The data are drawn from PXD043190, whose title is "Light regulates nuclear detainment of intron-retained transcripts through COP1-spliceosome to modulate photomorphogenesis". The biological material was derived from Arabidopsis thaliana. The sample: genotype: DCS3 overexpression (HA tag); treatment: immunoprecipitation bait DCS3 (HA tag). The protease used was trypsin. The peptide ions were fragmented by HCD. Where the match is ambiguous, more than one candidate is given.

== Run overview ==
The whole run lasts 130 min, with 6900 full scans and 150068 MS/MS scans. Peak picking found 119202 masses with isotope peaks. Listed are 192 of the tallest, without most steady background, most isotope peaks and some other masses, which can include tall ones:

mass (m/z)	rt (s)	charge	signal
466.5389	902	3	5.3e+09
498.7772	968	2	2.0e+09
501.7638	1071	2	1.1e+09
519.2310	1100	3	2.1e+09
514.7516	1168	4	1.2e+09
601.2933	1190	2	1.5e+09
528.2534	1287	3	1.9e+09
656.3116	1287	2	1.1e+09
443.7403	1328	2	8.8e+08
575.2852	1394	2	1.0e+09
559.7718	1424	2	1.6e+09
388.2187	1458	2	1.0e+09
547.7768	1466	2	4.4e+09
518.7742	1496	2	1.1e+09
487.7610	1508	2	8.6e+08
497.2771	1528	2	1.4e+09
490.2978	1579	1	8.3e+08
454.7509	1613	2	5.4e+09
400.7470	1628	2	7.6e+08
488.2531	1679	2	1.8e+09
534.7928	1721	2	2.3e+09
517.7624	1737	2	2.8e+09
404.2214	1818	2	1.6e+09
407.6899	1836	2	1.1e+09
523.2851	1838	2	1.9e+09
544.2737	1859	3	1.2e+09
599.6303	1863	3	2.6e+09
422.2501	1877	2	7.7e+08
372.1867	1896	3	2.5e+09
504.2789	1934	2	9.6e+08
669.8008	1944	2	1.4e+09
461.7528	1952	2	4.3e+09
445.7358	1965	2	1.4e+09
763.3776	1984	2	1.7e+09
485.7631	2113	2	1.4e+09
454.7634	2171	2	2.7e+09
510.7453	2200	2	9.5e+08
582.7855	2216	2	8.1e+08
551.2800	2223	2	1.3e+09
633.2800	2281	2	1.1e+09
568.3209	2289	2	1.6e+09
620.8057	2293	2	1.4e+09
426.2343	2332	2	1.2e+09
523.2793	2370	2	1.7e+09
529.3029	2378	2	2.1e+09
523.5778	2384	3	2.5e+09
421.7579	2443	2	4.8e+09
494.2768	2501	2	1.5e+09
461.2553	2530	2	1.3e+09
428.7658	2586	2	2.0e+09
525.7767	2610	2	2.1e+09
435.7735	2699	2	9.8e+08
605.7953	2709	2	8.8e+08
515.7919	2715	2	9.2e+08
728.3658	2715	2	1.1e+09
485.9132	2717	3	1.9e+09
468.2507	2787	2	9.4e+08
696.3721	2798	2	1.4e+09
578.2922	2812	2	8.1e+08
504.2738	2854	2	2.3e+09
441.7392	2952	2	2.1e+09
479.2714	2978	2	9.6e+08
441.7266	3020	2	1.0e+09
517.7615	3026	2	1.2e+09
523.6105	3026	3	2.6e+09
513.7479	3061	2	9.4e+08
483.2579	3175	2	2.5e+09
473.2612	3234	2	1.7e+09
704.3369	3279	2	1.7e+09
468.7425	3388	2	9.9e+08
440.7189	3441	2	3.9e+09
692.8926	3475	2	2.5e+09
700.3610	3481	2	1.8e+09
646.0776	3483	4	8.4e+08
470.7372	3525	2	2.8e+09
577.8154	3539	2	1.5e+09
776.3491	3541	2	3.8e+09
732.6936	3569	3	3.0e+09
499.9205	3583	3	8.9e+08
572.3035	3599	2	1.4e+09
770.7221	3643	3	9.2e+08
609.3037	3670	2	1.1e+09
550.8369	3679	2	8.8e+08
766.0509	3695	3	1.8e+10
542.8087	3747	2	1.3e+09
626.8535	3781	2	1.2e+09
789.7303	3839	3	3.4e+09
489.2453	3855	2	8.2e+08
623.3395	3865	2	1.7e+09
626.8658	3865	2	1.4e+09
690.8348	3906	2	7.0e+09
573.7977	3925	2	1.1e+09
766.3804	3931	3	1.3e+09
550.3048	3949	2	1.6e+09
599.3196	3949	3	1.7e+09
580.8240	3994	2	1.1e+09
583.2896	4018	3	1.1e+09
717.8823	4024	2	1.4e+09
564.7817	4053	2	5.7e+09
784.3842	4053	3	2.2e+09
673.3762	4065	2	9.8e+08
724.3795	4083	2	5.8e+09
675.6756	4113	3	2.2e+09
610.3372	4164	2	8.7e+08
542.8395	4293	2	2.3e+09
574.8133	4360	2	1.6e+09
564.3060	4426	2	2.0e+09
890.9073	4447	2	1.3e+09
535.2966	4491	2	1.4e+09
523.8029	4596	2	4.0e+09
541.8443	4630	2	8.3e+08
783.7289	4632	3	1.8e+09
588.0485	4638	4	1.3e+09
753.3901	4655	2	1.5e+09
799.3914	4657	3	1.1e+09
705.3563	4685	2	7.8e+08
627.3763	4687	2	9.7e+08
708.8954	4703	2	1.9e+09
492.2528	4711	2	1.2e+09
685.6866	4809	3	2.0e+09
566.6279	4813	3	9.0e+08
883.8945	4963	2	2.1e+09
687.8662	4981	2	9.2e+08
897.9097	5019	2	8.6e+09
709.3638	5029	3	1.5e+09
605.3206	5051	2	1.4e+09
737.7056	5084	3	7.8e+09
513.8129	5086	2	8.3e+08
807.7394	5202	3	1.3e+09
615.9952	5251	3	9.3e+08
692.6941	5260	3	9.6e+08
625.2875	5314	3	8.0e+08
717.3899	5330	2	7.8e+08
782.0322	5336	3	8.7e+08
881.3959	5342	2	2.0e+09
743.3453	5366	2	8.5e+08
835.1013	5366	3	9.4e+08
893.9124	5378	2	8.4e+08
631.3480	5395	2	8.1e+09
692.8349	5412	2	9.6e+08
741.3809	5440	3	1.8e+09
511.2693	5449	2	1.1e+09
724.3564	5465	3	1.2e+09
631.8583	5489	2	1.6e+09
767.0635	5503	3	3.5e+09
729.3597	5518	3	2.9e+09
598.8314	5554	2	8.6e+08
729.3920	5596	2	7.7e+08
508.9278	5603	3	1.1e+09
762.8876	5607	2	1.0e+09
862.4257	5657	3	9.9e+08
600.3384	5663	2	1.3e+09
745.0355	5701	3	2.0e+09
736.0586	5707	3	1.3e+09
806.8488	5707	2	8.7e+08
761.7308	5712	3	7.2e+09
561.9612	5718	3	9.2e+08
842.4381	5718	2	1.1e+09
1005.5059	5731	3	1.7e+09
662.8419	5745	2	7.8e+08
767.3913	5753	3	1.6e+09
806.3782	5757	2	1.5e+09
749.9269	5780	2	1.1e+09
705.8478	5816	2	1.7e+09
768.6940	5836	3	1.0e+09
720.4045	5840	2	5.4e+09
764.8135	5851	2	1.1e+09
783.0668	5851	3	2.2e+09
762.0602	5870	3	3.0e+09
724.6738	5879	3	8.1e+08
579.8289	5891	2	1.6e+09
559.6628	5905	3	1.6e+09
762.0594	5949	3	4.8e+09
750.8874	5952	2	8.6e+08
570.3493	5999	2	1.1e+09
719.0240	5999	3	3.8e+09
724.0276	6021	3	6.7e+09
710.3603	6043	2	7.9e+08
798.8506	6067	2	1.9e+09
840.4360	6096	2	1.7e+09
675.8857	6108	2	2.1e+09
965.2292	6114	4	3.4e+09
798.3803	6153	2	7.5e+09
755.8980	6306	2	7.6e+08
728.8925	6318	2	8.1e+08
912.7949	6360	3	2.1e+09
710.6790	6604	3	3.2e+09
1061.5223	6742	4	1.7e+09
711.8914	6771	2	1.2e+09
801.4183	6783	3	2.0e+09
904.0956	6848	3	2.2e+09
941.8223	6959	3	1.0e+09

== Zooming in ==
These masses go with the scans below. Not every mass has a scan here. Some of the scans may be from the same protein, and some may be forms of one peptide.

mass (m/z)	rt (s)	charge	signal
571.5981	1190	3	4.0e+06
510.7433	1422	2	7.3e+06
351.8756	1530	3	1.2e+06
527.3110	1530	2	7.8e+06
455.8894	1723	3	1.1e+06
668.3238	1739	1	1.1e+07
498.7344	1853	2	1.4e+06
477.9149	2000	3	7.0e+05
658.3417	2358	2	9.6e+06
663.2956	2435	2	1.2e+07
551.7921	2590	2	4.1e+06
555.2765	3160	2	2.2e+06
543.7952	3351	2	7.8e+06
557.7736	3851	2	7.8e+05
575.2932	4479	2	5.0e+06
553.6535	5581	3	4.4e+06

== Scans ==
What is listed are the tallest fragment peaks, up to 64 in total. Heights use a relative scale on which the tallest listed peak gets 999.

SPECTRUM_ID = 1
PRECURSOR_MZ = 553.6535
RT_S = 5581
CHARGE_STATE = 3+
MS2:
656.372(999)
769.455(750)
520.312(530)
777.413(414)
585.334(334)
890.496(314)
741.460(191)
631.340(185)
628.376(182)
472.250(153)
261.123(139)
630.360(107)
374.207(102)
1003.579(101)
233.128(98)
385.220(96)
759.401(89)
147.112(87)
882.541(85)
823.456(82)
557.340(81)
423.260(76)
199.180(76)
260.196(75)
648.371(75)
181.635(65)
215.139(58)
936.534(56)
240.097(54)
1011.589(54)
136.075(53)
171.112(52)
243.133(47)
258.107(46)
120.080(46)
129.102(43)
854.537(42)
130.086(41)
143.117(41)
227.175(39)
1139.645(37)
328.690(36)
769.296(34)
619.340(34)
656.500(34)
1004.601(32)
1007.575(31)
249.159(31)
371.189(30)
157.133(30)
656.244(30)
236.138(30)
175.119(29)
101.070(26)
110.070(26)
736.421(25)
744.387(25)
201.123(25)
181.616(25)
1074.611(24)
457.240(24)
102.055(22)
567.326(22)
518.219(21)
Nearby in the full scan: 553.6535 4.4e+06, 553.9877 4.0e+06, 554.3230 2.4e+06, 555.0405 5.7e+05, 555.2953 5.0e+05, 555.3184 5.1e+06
Fragment ions:
147.112	y1+
260.196	y2+
423.260	y3+
520.312	y4+
648.371	y5+
777.413	y6+
890.496	y7+
1003.579	y8+
1074.611	y9+
385.220	b3+
472.250	b4+
585.334	b5+
656.372	b6+
328.690	b6++
769.455	b7+
882.541	b8+
1011.589	b9+
1139.645	b10+
129.102	y1-H2O+
130.086	y1-NH3+
631.340	y5-NH3+
759.401	y6-H2O+
567.326	b5-H2O+
557.340	a5+
628.376	a6+
741.460	a7+
199.180	int. LL-CO
201.123	int. SL
215.139	int. LE-CO
227.175	int. LL
233.128	int. PY-CO
240.097	int. EQ-H2O
243.133	int. LE
258.107	int. EQ
261.123	int. PY
371.189	int. LEQ
374.207	int. PYI
101.070	imm. Q
102.055	imm. E
136.075	imm. Y
Proposed sequence: RLDSLALLEQPYIK
Confidence: very high
Source protein: Polyprotein of EF-Ts, chloroplastic (PETs, Q9SZD6)

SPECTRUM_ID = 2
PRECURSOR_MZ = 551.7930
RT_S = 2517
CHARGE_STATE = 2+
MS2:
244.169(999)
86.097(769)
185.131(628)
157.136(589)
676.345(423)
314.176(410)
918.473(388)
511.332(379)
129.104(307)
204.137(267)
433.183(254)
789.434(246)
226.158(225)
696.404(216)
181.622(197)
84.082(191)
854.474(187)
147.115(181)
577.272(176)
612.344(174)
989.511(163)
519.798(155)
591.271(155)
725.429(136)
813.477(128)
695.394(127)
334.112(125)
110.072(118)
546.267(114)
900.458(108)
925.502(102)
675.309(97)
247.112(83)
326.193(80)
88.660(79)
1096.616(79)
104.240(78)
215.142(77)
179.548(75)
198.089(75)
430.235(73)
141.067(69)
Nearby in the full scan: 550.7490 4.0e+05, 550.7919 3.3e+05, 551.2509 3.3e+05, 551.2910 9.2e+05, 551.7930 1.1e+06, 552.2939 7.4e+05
Fragment ions:
147.115	y1+
244.169	y2+
430.235	y4+
577.272	y5+
676.345	y6+
789.434	y7+
918.473	y8+
989.511	y9+
185.131	b2+
314.176	b3+
129.104	y1-H2O+
226.158	y2-H2O+
612.344	y6-CH4SO+
725.429	y7-CH4SO+
854.474	y8-CH4SO+
900.458	y8-H2O+
157.136	a2+
334.112	int. M(ox)AD
433.183	int. VM(ox)AD
84.082	imm. K-NH3
86.097	imm. L/I
Proposed sequence: LAEIVM(ox)ADPK
Confidence: very high
Source protein: bZIP transcription factor 30 (BZIP30, Q9SIG8)

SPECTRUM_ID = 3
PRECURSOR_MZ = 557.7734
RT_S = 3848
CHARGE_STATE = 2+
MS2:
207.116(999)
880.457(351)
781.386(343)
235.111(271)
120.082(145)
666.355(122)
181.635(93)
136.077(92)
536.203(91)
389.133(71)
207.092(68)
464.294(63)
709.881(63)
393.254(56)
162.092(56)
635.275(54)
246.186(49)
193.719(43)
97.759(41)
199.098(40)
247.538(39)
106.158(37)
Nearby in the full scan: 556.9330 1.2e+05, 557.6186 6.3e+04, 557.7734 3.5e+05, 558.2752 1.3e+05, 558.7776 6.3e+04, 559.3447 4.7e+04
Fragment ions:
246.186	y2+
393.254	y3+
464.294	y4+
666.355	y6+
781.386	y7+
880.457	y8+
235.111	b2+
207.116	a2+
120.082	imm. F
Proposed sequence: SFVDSDAFVK
Confidence: very high
Source protein: Ubiquitin carboxyl-terminal hydrolase 26 (AT9943_LOCUS13164, A0A7G2ESJ4)

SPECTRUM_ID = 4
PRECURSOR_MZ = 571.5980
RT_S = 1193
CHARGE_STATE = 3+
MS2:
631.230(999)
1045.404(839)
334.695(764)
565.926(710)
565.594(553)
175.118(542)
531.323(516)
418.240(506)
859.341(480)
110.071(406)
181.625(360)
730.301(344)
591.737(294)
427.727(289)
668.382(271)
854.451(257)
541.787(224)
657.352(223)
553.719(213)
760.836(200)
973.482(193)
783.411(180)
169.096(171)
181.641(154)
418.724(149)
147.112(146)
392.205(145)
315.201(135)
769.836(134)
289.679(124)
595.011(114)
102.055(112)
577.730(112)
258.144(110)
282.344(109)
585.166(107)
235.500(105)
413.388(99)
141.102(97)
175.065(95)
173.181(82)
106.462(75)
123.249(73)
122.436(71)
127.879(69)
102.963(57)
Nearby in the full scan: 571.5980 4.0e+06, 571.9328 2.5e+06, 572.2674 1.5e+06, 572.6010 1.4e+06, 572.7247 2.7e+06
Fragment ions:
175.118	y1+
418.240	y3+
531.323	y4+
668.382	y5+
334.695	y5++
783.411	y6+
392.205	y6++
854.451	y7+
427.727	y7++
541.787	y9++
631.230	b5+
730.301	b6+
859.341	b7+
1045.404	b9+
591.737	b10++
769.836	b13++
418.724	y7-H2O++
760.836	b13-H2O++
565.594	precursor-H2O+++
565.926	precursor-NH3+++
102.055	imm. E
110.071	imm. H
Proposed sequence: RDDEDVEADHLKDR
Confidence: very high
Source protein: a variant or close relative of Ubiquitin carboxyl-terminal hydrolase 26 (AT9943_LOCUS13164, A0A7G2ESJ4)

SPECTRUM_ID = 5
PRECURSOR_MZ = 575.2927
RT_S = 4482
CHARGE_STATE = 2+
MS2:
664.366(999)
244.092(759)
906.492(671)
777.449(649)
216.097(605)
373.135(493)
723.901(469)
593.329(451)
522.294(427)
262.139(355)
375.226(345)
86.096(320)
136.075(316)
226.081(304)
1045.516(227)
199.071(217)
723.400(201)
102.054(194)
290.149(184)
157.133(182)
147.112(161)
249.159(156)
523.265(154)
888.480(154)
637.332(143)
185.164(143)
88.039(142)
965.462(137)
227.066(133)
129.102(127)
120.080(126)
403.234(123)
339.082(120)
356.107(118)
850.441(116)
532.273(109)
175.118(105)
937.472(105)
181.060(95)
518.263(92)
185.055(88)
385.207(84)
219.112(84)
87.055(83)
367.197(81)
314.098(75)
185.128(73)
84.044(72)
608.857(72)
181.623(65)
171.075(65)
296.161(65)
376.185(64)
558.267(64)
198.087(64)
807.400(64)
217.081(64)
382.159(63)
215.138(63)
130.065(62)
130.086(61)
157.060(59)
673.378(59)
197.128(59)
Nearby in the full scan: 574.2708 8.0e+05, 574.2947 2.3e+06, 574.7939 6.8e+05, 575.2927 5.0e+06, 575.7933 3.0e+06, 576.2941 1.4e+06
Fragment ions:
147.112	y1+
262.139	y2+
375.226	y3+
522.294	y4+
593.329	y5+
664.366	y6+
777.449	y7+
906.492	y8+
244.092	b2+
373.135	b3+
129.102	y1-H2O+
130.086	y1-NH3+
888.480	y8-H2O+
226.081	b2-H2O+
227.066	b2-NH3+
356.107	b3-NH3+
87.055	a1+
216.097	a2+
157.133	int. IA-CO
185.128	int. IA
219.112	int. AF
290.149	int. AAF
376.185	int. FLD
385.207	int. EIAA
403.234	int. IAAF
84.044	imm. E-H2O
86.096	imm. L/I
88.039	imm. D
102.054	imm. E
120.080	imm. F
Proposed sequence: NEEIAAFLDK
Confidence: very high
Source protein: Polyprotein of EF-Ts, chloroplastic (PETs, Q9SZD6)

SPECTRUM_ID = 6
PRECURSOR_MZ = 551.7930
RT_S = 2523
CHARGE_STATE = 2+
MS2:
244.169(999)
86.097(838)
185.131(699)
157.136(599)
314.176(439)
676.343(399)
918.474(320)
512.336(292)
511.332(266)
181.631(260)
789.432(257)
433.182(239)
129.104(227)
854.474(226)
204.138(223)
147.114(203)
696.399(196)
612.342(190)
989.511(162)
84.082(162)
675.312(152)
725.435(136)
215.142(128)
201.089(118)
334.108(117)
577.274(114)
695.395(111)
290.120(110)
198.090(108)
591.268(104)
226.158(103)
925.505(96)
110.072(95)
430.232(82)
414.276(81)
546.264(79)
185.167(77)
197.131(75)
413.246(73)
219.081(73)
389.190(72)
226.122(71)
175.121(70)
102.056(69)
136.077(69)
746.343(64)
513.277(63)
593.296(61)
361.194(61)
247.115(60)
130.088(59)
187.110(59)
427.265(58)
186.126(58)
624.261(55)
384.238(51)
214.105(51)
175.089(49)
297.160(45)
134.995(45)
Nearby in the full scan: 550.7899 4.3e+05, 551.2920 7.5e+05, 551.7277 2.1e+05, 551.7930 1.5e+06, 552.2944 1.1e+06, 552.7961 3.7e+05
The same precursor as scan 2 and at about the same time. The peaks in common include scan 2's y1+, y2+, y4+, y5+, y6+, y7+, y8+ and y9+.
Fragment ions:
147.114	y1+
244.169	y2+
430.232	y4+
577.274	y5+
676.343	y6+
789.432	y7+
918.474	y8+
989.511	y9+
185.131	b2+
314.176	b3+
427.265	b4+
129.104	y1-H2O+
130.088	y1-NH3+
226.158	y2-H2O+
513.277	y5-CH4SO+
612.342	y6-CH4SO+
725.435	y7-CH4SO+
854.474	y8-CH4SO+
157.136	a2+
201.089	int. AE
219.081	int. M(ox)A
247.115	int. VM(ox)
413.246	int. AEIV
433.182	int. VM(ox)AD
84.082	imm. K-NH3
86.097	imm. L/I
102.056	imm. E
Proposed sequence: LAEIVM(ox)ADPK
Confidence: very high
Source protein: bZIP transcription factor 30 (BZIP30, Q9SIG8)

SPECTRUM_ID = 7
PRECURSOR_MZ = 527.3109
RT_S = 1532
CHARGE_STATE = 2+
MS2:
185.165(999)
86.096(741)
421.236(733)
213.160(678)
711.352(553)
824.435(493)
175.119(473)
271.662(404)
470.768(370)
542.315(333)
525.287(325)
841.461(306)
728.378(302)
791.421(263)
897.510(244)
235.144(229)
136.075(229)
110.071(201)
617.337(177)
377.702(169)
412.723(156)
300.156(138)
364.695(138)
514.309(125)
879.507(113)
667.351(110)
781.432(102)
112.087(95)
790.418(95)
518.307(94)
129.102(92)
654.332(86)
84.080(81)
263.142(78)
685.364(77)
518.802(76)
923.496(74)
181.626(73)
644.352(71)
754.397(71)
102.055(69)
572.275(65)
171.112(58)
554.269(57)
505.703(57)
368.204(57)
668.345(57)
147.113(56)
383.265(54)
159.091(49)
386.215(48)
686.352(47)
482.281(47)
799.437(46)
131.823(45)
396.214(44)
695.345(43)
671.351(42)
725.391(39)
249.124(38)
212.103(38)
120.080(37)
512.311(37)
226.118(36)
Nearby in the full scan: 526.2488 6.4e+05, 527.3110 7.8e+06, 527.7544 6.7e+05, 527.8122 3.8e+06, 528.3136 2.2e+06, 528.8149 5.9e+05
Fragment ions:
175.119	y1+
542.315	y4+
271.662	y4++
671.351	y5+
728.378	y6+
364.695	y6++
841.461	y7+
421.236	y7++
470.768	y8++
213.160	b2+
383.265	b4+
512.311	b5+
879.507	b8+
525.287	y4-NH3+
654.332	y5-NH3+
711.352	y6-NH3+
824.435	y7-NH3+
412.723	y7-NH3++
923.496	y8-NH3+
185.165	a2+
518.307	precursor-H2O++
518.802	precursor-NH3++
171.112	int. IG
212.103	int. PN
300.156	int. IGE
368.204	int. PNR
86.096	imm. L/I
102.055	imm. E
112.087	imm. R-NH3
Proposed sequence: LVIGEPNRR
Confidence: very high
Source protein: bZIP transcription factor 30 (BZIP30, Q9SIG8)

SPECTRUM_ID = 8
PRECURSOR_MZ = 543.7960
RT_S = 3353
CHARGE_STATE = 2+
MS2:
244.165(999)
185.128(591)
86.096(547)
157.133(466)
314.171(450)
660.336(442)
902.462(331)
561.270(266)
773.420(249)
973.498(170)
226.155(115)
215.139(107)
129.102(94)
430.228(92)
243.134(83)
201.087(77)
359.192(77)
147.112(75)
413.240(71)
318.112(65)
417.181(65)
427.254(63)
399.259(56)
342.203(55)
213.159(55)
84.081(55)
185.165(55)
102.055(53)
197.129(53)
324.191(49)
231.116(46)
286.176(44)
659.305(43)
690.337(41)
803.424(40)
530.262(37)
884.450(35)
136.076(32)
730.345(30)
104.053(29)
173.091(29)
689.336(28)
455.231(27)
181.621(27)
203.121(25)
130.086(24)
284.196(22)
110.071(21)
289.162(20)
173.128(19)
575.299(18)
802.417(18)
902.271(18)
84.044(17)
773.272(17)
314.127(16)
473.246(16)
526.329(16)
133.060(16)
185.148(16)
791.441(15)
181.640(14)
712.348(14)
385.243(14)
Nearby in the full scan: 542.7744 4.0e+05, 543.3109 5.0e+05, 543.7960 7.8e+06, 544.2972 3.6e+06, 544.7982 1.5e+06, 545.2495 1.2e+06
Relative to scan 2, this peptide measures about 15.99 Da lighter. Shared peaks include scan 2's b2+, b3+, y1+, y2+ and y4+. Moved by the same mass: that scan's y5+ to 561.270, y6+ to 660.336, y8+ to 902.462, y9+ to 973.498.
Fragment ions:
147.112	y1+
244.165	y2+
359.192	y3+
430.228	y4+
561.270	y5+
660.336	y6+
773.420	y7+
902.462	y8+
973.498	y9+
185.128	b2+
314.171	b3+
427.254	b4+
129.102	y1-H2O+
130.086	y1-NH3+
226.155	y2-H2O+
884.450	y8-H2O+
157.133	a2+
286.176	a3+
399.259	a4+
173.091	int. AE-CO
185.165	int. IV-CO
201.087	int. AE
203.121	int. VM-CO
213.159	int. IV
215.139	int. EI-CO
231.116	int. VM
243.134	int. EI
318.112	int. MAD
324.191	int. EIV-H2O
342.203	int. EIV
413.240	int. AEIV
417.181	int. VMAD
84.044	imm. E-H2O
84.081	imm. K-NH3
86.096	imm. L/I
102.055	imm. E
104.053	imm. M
Proposed sequence: LAEIVMADPK
Confidence: very high
Source protein: bZIP transcription factor 30 (BZIP30, Q9SIG8)

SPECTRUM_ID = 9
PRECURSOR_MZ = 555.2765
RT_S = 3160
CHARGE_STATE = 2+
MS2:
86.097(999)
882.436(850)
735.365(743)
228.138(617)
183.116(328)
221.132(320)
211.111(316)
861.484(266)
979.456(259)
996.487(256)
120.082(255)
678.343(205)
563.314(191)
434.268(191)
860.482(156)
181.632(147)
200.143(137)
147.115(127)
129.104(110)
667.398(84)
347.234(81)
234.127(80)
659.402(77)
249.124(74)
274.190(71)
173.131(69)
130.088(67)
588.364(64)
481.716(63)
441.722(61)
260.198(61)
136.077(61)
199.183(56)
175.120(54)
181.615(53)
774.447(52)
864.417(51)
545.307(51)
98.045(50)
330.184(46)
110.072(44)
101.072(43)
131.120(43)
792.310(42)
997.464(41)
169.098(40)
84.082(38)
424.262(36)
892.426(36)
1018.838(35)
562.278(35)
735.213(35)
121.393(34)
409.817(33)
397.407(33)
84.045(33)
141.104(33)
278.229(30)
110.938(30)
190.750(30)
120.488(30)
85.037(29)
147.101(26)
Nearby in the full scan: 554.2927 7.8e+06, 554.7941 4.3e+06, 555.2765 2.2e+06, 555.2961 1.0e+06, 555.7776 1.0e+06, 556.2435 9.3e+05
Fragment ions:
147.115	y1+
260.198	y2+
347.234	y3+
434.268	y4+
563.314	y5+
678.343	y6+
735.365	y7+
882.436	y8+
441.722	y8++
996.487	y9+
228.138	b2+
129.104	y1-H2O+
130.088	y1-NH3+
545.307	y5-H2O+
864.417	y8-H2O+
979.456	y9-NH3+
211.111	b2-NH3+
200.143	a2+
84.045	imm. E-H2O
84.082	imm. K-NH3
86.097	imm. L/I
120.082	imm. F
Proposed sequence: LNFGDESSLK
Confidence: very high
Source protein: bZIP transcription factor 30 (BZIP30, Q9SIG8)

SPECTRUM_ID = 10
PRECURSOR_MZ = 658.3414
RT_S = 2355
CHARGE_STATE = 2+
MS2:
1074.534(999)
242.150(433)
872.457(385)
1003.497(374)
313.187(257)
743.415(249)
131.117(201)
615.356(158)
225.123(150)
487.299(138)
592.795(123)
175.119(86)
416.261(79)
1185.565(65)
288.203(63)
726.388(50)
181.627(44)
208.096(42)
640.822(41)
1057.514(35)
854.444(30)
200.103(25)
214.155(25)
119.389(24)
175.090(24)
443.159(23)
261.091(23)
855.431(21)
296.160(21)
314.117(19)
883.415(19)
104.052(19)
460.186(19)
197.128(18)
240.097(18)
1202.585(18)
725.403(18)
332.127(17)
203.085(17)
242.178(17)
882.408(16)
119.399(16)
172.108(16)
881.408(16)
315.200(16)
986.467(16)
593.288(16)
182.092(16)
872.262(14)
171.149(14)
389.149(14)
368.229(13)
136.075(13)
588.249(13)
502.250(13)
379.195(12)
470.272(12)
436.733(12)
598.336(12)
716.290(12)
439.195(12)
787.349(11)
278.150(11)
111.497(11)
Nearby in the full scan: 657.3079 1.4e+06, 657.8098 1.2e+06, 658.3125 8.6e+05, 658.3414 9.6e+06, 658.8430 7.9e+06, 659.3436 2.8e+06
Fragment ions:
175.119	y1+
288.203	y2+
416.261	y3+
487.299	y4+
615.356	y5+
743.415	y6+
872.457	y7+
436.733	y7++
1003.497	y8+
502.250	y8++
1074.534	y9+
1202.585	y10+
242.150	b2+
313.187	b3+
470.272	y4-NH3+
598.336	y5-NH3+
726.388	y6-NH3+
854.444	y7-H2O+
855.431	y7-NH3+
986.467	y8-NH3+
1057.514	y9-NH3+
1185.565	y10-NH3+
592.795	y10-H2O++
593.288	y10-NH3++
225.123	b2-NH3+
296.160	b3-NH3+
882.408	b8-H2O+
214.155	a2+
172.108	int. QA-CO
175.090	int. AM-CO
200.103	int. QA
203.085	int. AM
261.091	int. ME
314.117	int. AME-H2O
332.127	int. AME
389.149	int. MEQ
460.186	int. QAME
104.052	imm. M
883.415	b8-H2O+ isotope
Proposed sequence: LQAMEQQAQLR
Confidence: very high
Source protein: bZIP transcription factor 30 (BZIP30, Q9SIG8)

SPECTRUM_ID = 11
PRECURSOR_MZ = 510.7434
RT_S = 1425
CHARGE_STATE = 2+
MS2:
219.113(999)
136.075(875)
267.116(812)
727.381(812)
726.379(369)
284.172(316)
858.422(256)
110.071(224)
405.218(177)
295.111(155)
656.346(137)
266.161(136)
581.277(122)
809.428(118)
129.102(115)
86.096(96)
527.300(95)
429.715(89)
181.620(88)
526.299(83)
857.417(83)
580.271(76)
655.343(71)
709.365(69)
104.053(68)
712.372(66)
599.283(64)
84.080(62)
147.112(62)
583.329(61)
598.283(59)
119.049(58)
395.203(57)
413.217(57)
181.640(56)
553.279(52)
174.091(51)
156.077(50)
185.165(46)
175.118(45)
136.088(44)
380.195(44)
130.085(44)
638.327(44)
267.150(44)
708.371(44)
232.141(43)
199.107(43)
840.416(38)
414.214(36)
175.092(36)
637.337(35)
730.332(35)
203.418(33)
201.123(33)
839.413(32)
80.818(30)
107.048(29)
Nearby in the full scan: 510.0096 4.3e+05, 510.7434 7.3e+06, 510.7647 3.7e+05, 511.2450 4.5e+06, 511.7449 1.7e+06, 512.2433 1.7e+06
Fragment ions:
147.112	y1+
284.172	y2+
413.217	y3+
526.299	y4+
655.343	y5+
726.379	y6+
857.417	y7+
295.111	b2+
129.102	y1-H2O+
130.085	y1-NH3+
266.161	y2-H2O+
395.203	y3-H2O+
637.337	y5-H2O+
708.371	y6-H2O+
839.413	y7-H2O+
267.116	a2+
380.195	int. LEH
84.080	imm. K-NH3
86.096	imm. L/I
104.053	imm. M
110.071	imm. H
136.075	imm. Y
Proposed sequence: YMAELEHK
Confidence: very high
Source protein: bZIP transcription factor 30 (BZIP30, Q9SIG8)

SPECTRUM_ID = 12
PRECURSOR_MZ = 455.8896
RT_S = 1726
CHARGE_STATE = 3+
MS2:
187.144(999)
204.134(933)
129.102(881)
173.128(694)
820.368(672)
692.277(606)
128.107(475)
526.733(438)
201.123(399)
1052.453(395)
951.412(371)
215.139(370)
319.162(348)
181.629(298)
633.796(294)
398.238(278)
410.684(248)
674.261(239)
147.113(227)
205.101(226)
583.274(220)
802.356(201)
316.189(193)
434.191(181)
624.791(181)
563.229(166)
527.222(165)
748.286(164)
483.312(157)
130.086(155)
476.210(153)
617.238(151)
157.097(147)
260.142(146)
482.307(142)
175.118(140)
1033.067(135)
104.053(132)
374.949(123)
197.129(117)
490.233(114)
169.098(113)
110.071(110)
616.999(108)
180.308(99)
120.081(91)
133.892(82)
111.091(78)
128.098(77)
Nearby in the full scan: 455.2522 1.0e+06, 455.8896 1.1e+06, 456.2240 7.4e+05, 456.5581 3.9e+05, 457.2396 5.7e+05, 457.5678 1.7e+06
Fragment ions:
147.113	y1+
204.134	y2+
319.162	y3+
434.191	y4+
563.229	y5+
692.277	y6+
820.368	y7+
410.684	y7++
951.412	y8+
476.210	y8++
1052.453	y9+
526.733	y9++
583.274	y10++
633.796	y11++
201.123	b2+
129.102	y1-H2O+
130.086	y1-NH3+
674.261	y6-H2O+
802.356	y7-H2O+
624.791	y11-H2O++
173.128	a2+
187.144	int. TL-CO
197.129	int. TL-H2O
215.139	int. TL
260.142	int. MK
316.189	int. TLT
490.233	int. TMKE
104.053	imm. M
Proposed sequence: VTLTMKEEDDGK
Confidence: very high
Source protein: Polyprotein of EF-Ts, chloroplastic (PETs, Q9SZD6)

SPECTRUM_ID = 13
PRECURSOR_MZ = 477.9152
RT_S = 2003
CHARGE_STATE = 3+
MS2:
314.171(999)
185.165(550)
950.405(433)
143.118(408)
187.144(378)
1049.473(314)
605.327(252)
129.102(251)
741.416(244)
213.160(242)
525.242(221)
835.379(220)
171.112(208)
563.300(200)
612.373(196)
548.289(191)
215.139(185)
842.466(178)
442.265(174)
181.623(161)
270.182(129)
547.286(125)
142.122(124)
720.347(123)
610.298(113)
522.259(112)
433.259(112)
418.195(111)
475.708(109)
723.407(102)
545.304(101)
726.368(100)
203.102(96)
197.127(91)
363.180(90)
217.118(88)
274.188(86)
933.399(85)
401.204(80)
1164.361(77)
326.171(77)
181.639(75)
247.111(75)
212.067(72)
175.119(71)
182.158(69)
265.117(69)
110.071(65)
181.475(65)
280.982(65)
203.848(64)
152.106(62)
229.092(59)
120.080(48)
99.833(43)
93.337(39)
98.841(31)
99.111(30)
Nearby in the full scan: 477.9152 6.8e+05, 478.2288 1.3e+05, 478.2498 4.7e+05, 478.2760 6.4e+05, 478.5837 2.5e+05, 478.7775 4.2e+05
Fragment ions:
605.327	y6+
720.347	y7+
835.379	y8+
418.195	y8++
950.405	y9+
475.708	y9++
1049.473	y10+
525.242	y10++
610.298	y12++
213.160	b2+
270.182	b3+
129.102	y1-H2O+
217.118	y2-NH3+
185.165	a2+
Proposed sequence: LVGIVDDDGGKESK
Confidence: very high
Source protein: SART-1 family protein DOT2 (DOT2, Q9LFE0)

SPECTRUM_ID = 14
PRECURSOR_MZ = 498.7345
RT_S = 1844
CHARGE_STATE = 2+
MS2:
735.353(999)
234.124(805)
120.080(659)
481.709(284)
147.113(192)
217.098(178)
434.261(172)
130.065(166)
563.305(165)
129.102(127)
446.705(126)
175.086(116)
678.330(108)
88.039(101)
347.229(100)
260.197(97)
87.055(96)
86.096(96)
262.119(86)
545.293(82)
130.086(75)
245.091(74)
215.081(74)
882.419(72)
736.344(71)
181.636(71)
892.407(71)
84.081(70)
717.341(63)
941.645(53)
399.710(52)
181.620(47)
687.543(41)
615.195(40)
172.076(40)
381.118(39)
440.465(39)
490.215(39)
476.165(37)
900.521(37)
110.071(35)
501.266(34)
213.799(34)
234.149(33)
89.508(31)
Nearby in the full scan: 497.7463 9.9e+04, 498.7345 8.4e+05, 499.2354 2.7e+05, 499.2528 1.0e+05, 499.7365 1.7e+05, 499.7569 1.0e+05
Compared with scan 9, the neutral mass is about 113.08 Da lighter. Recurring here: scan 9's y1+, y2+, y3+, y4+, y5+, y6+, y7+ and y8+.
Fragment ions:
147.113	y1+
260.197	y2+
347.229	y3+
434.261	y4+
563.305	y5+
678.330	y6+
735.353	y7+
882.419	y8+
262.119	b2+
129.102	y1-H2O+
130.086	y1-NH3+
545.293	y5-H2O+
717.341	y7-H2O+
245.091	b2-NH3+
87.055	a1+
234.124	a2+
84.081	imm. K-NH3
86.096	imm. L/I
88.039	imm. D
120.080	imm. F
Proposed sequence: NFGDESSLK
Confidence: very high
Source protein: bZIP transcription factor 30 (BZIP30, Q9SIG8)

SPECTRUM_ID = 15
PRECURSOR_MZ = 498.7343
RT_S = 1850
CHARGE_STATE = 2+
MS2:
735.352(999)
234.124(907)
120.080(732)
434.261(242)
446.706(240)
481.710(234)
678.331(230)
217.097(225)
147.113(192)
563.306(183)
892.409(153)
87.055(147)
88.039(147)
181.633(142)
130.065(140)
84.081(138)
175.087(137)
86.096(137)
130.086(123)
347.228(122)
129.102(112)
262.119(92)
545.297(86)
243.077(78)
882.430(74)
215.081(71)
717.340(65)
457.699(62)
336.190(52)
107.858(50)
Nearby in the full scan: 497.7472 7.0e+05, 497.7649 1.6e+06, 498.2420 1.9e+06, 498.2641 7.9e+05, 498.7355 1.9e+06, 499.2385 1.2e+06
The same precursor as scan 14 and at about the same time. Recurring here: that scan's b2+, y1+, y3+, y4+, y5+, y6+, y7+ and y8+.
Fragment ions:
147.113	y1+
347.228	y3+
434.261	y4+
563.306	y5+
678.331	y6+
735.352	y7+
882.430	y8+
262.119	b2+
129.102	y1-H2O+
130.086	y1-NH3+
545.297	y5-H2O+
717.340	y7-H2O+
87.055	a1+
234.124	a2+
84.081	imm. K-NH3
86.096	imm. L/I
88.039	imm. D
120.080	imm. F
Proposed sequence: NFGDESSLK
Confidence: very high
Source protein: bZIP transcription factor 30 (BZIP30, Q9SIG8)

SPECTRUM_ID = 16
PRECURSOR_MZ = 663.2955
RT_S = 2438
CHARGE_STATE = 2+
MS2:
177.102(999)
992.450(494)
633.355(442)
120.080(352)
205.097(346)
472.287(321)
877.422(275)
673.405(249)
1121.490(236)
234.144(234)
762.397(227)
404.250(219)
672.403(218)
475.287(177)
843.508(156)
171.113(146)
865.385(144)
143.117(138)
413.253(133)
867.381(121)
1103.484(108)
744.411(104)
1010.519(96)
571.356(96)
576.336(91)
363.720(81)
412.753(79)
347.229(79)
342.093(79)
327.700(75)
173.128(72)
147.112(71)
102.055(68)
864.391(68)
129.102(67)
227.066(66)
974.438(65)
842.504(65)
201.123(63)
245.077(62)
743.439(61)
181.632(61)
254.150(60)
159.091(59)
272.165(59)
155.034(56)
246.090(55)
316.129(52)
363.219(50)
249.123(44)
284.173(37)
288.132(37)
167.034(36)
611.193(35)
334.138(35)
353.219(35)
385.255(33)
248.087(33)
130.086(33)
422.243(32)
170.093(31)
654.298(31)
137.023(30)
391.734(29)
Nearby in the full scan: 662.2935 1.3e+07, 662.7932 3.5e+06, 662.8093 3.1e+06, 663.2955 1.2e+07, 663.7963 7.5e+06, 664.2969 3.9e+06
Fragment ions:
147.112	y1+
234.144	y2+
347.229	y3+
404.250	y4+
475.287	y5+
576.336	y6+
633.355	y7+
762.397	y8+
877.422	y9+
992.450	y10+
1121.490	y11+
205.097	b2+
334.138	b3+
129.102	y1-H2O+
130.086	y1-NH3+
974.438	y10-H2O+
1103.484	y11-H2O+
316.129	b3-H2O+
177.102	a2+
143.117	int. GL-CO
171.113	int. GL
173.128	int. LS-CO
201.123	int. LS
227.066	int. ED-H2O
245.077	int. ED
102.055	imm. E
120.080	imm. F
Proposed sequence: GFEDDEGTAGLSK
Confidence: very high
Source protein: Ubiquitin carboxyl-terminal hydrolase 26 (AT9943_LOCUS13164, A0A7G2ESJ4)

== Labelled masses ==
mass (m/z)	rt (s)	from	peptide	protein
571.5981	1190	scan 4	RDDEDVEADHLKDR	a variant or close relative of Ubiquitin carboxyl-terminal hydrolase 26 (A0A7G2ESJ4)
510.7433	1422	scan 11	YMAELEHK	BZIP30
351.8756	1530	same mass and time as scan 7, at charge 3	LVIGEPNRR	BZIP30
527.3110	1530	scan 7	LVIGEPNRR	BZIP30
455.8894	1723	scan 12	VTLTMKEEDDGK	PETs
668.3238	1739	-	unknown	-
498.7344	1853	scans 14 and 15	NFGDESSLK	BZIP30
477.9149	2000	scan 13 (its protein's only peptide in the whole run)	LVGIVDDDGGKESK	DOT2 (rests on one peptide)
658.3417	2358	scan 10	LQAMEQQAQLR	BZIP30
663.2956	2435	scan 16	GFEDDEGTAGLSK	Ubiquitin carboxyl-terminal hydrolase 26 (A0A7G2ESJ4)
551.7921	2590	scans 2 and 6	LAEIVM(ox)ADPK	BZIP30
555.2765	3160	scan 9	LNFGDESSLK	BZIP30
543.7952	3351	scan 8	LAEIVMADPK	BZIP30
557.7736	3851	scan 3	SFVDSDAFVK	Ubiquitin carboxyl-terminal hydrolase 26 (A0A7G2ESJ4)
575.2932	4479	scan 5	NEEIAAFLDK	PETs
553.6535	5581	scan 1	RLDSLALLEQPYIK	PETs

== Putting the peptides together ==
- Scans 1, 5 and 12: 3 peptides of Polyprotein of EF-Ts, chloroplastic (PETs, Q9SZD6). These scans cover residues 313-324, 348-357 and 667-680 of its 953 residues.
- Scans 2, 6, 7, 8, 9, 10, 11, 14 and 15: 6 peptides of bZIP transcription factor 30 (BZIP30, Q9SIG8). These scans cover residues 309-318, 363-372, 394-401, 437-447 and 463-471 of its 519 residues.
- Scans 3, 4 and 16: 3 peptides of Ubiquitin carboxyl-terminal hydrolase 26 (AT9943_LOCUS13164, A0A7G2ESJ4) or of its close relatives.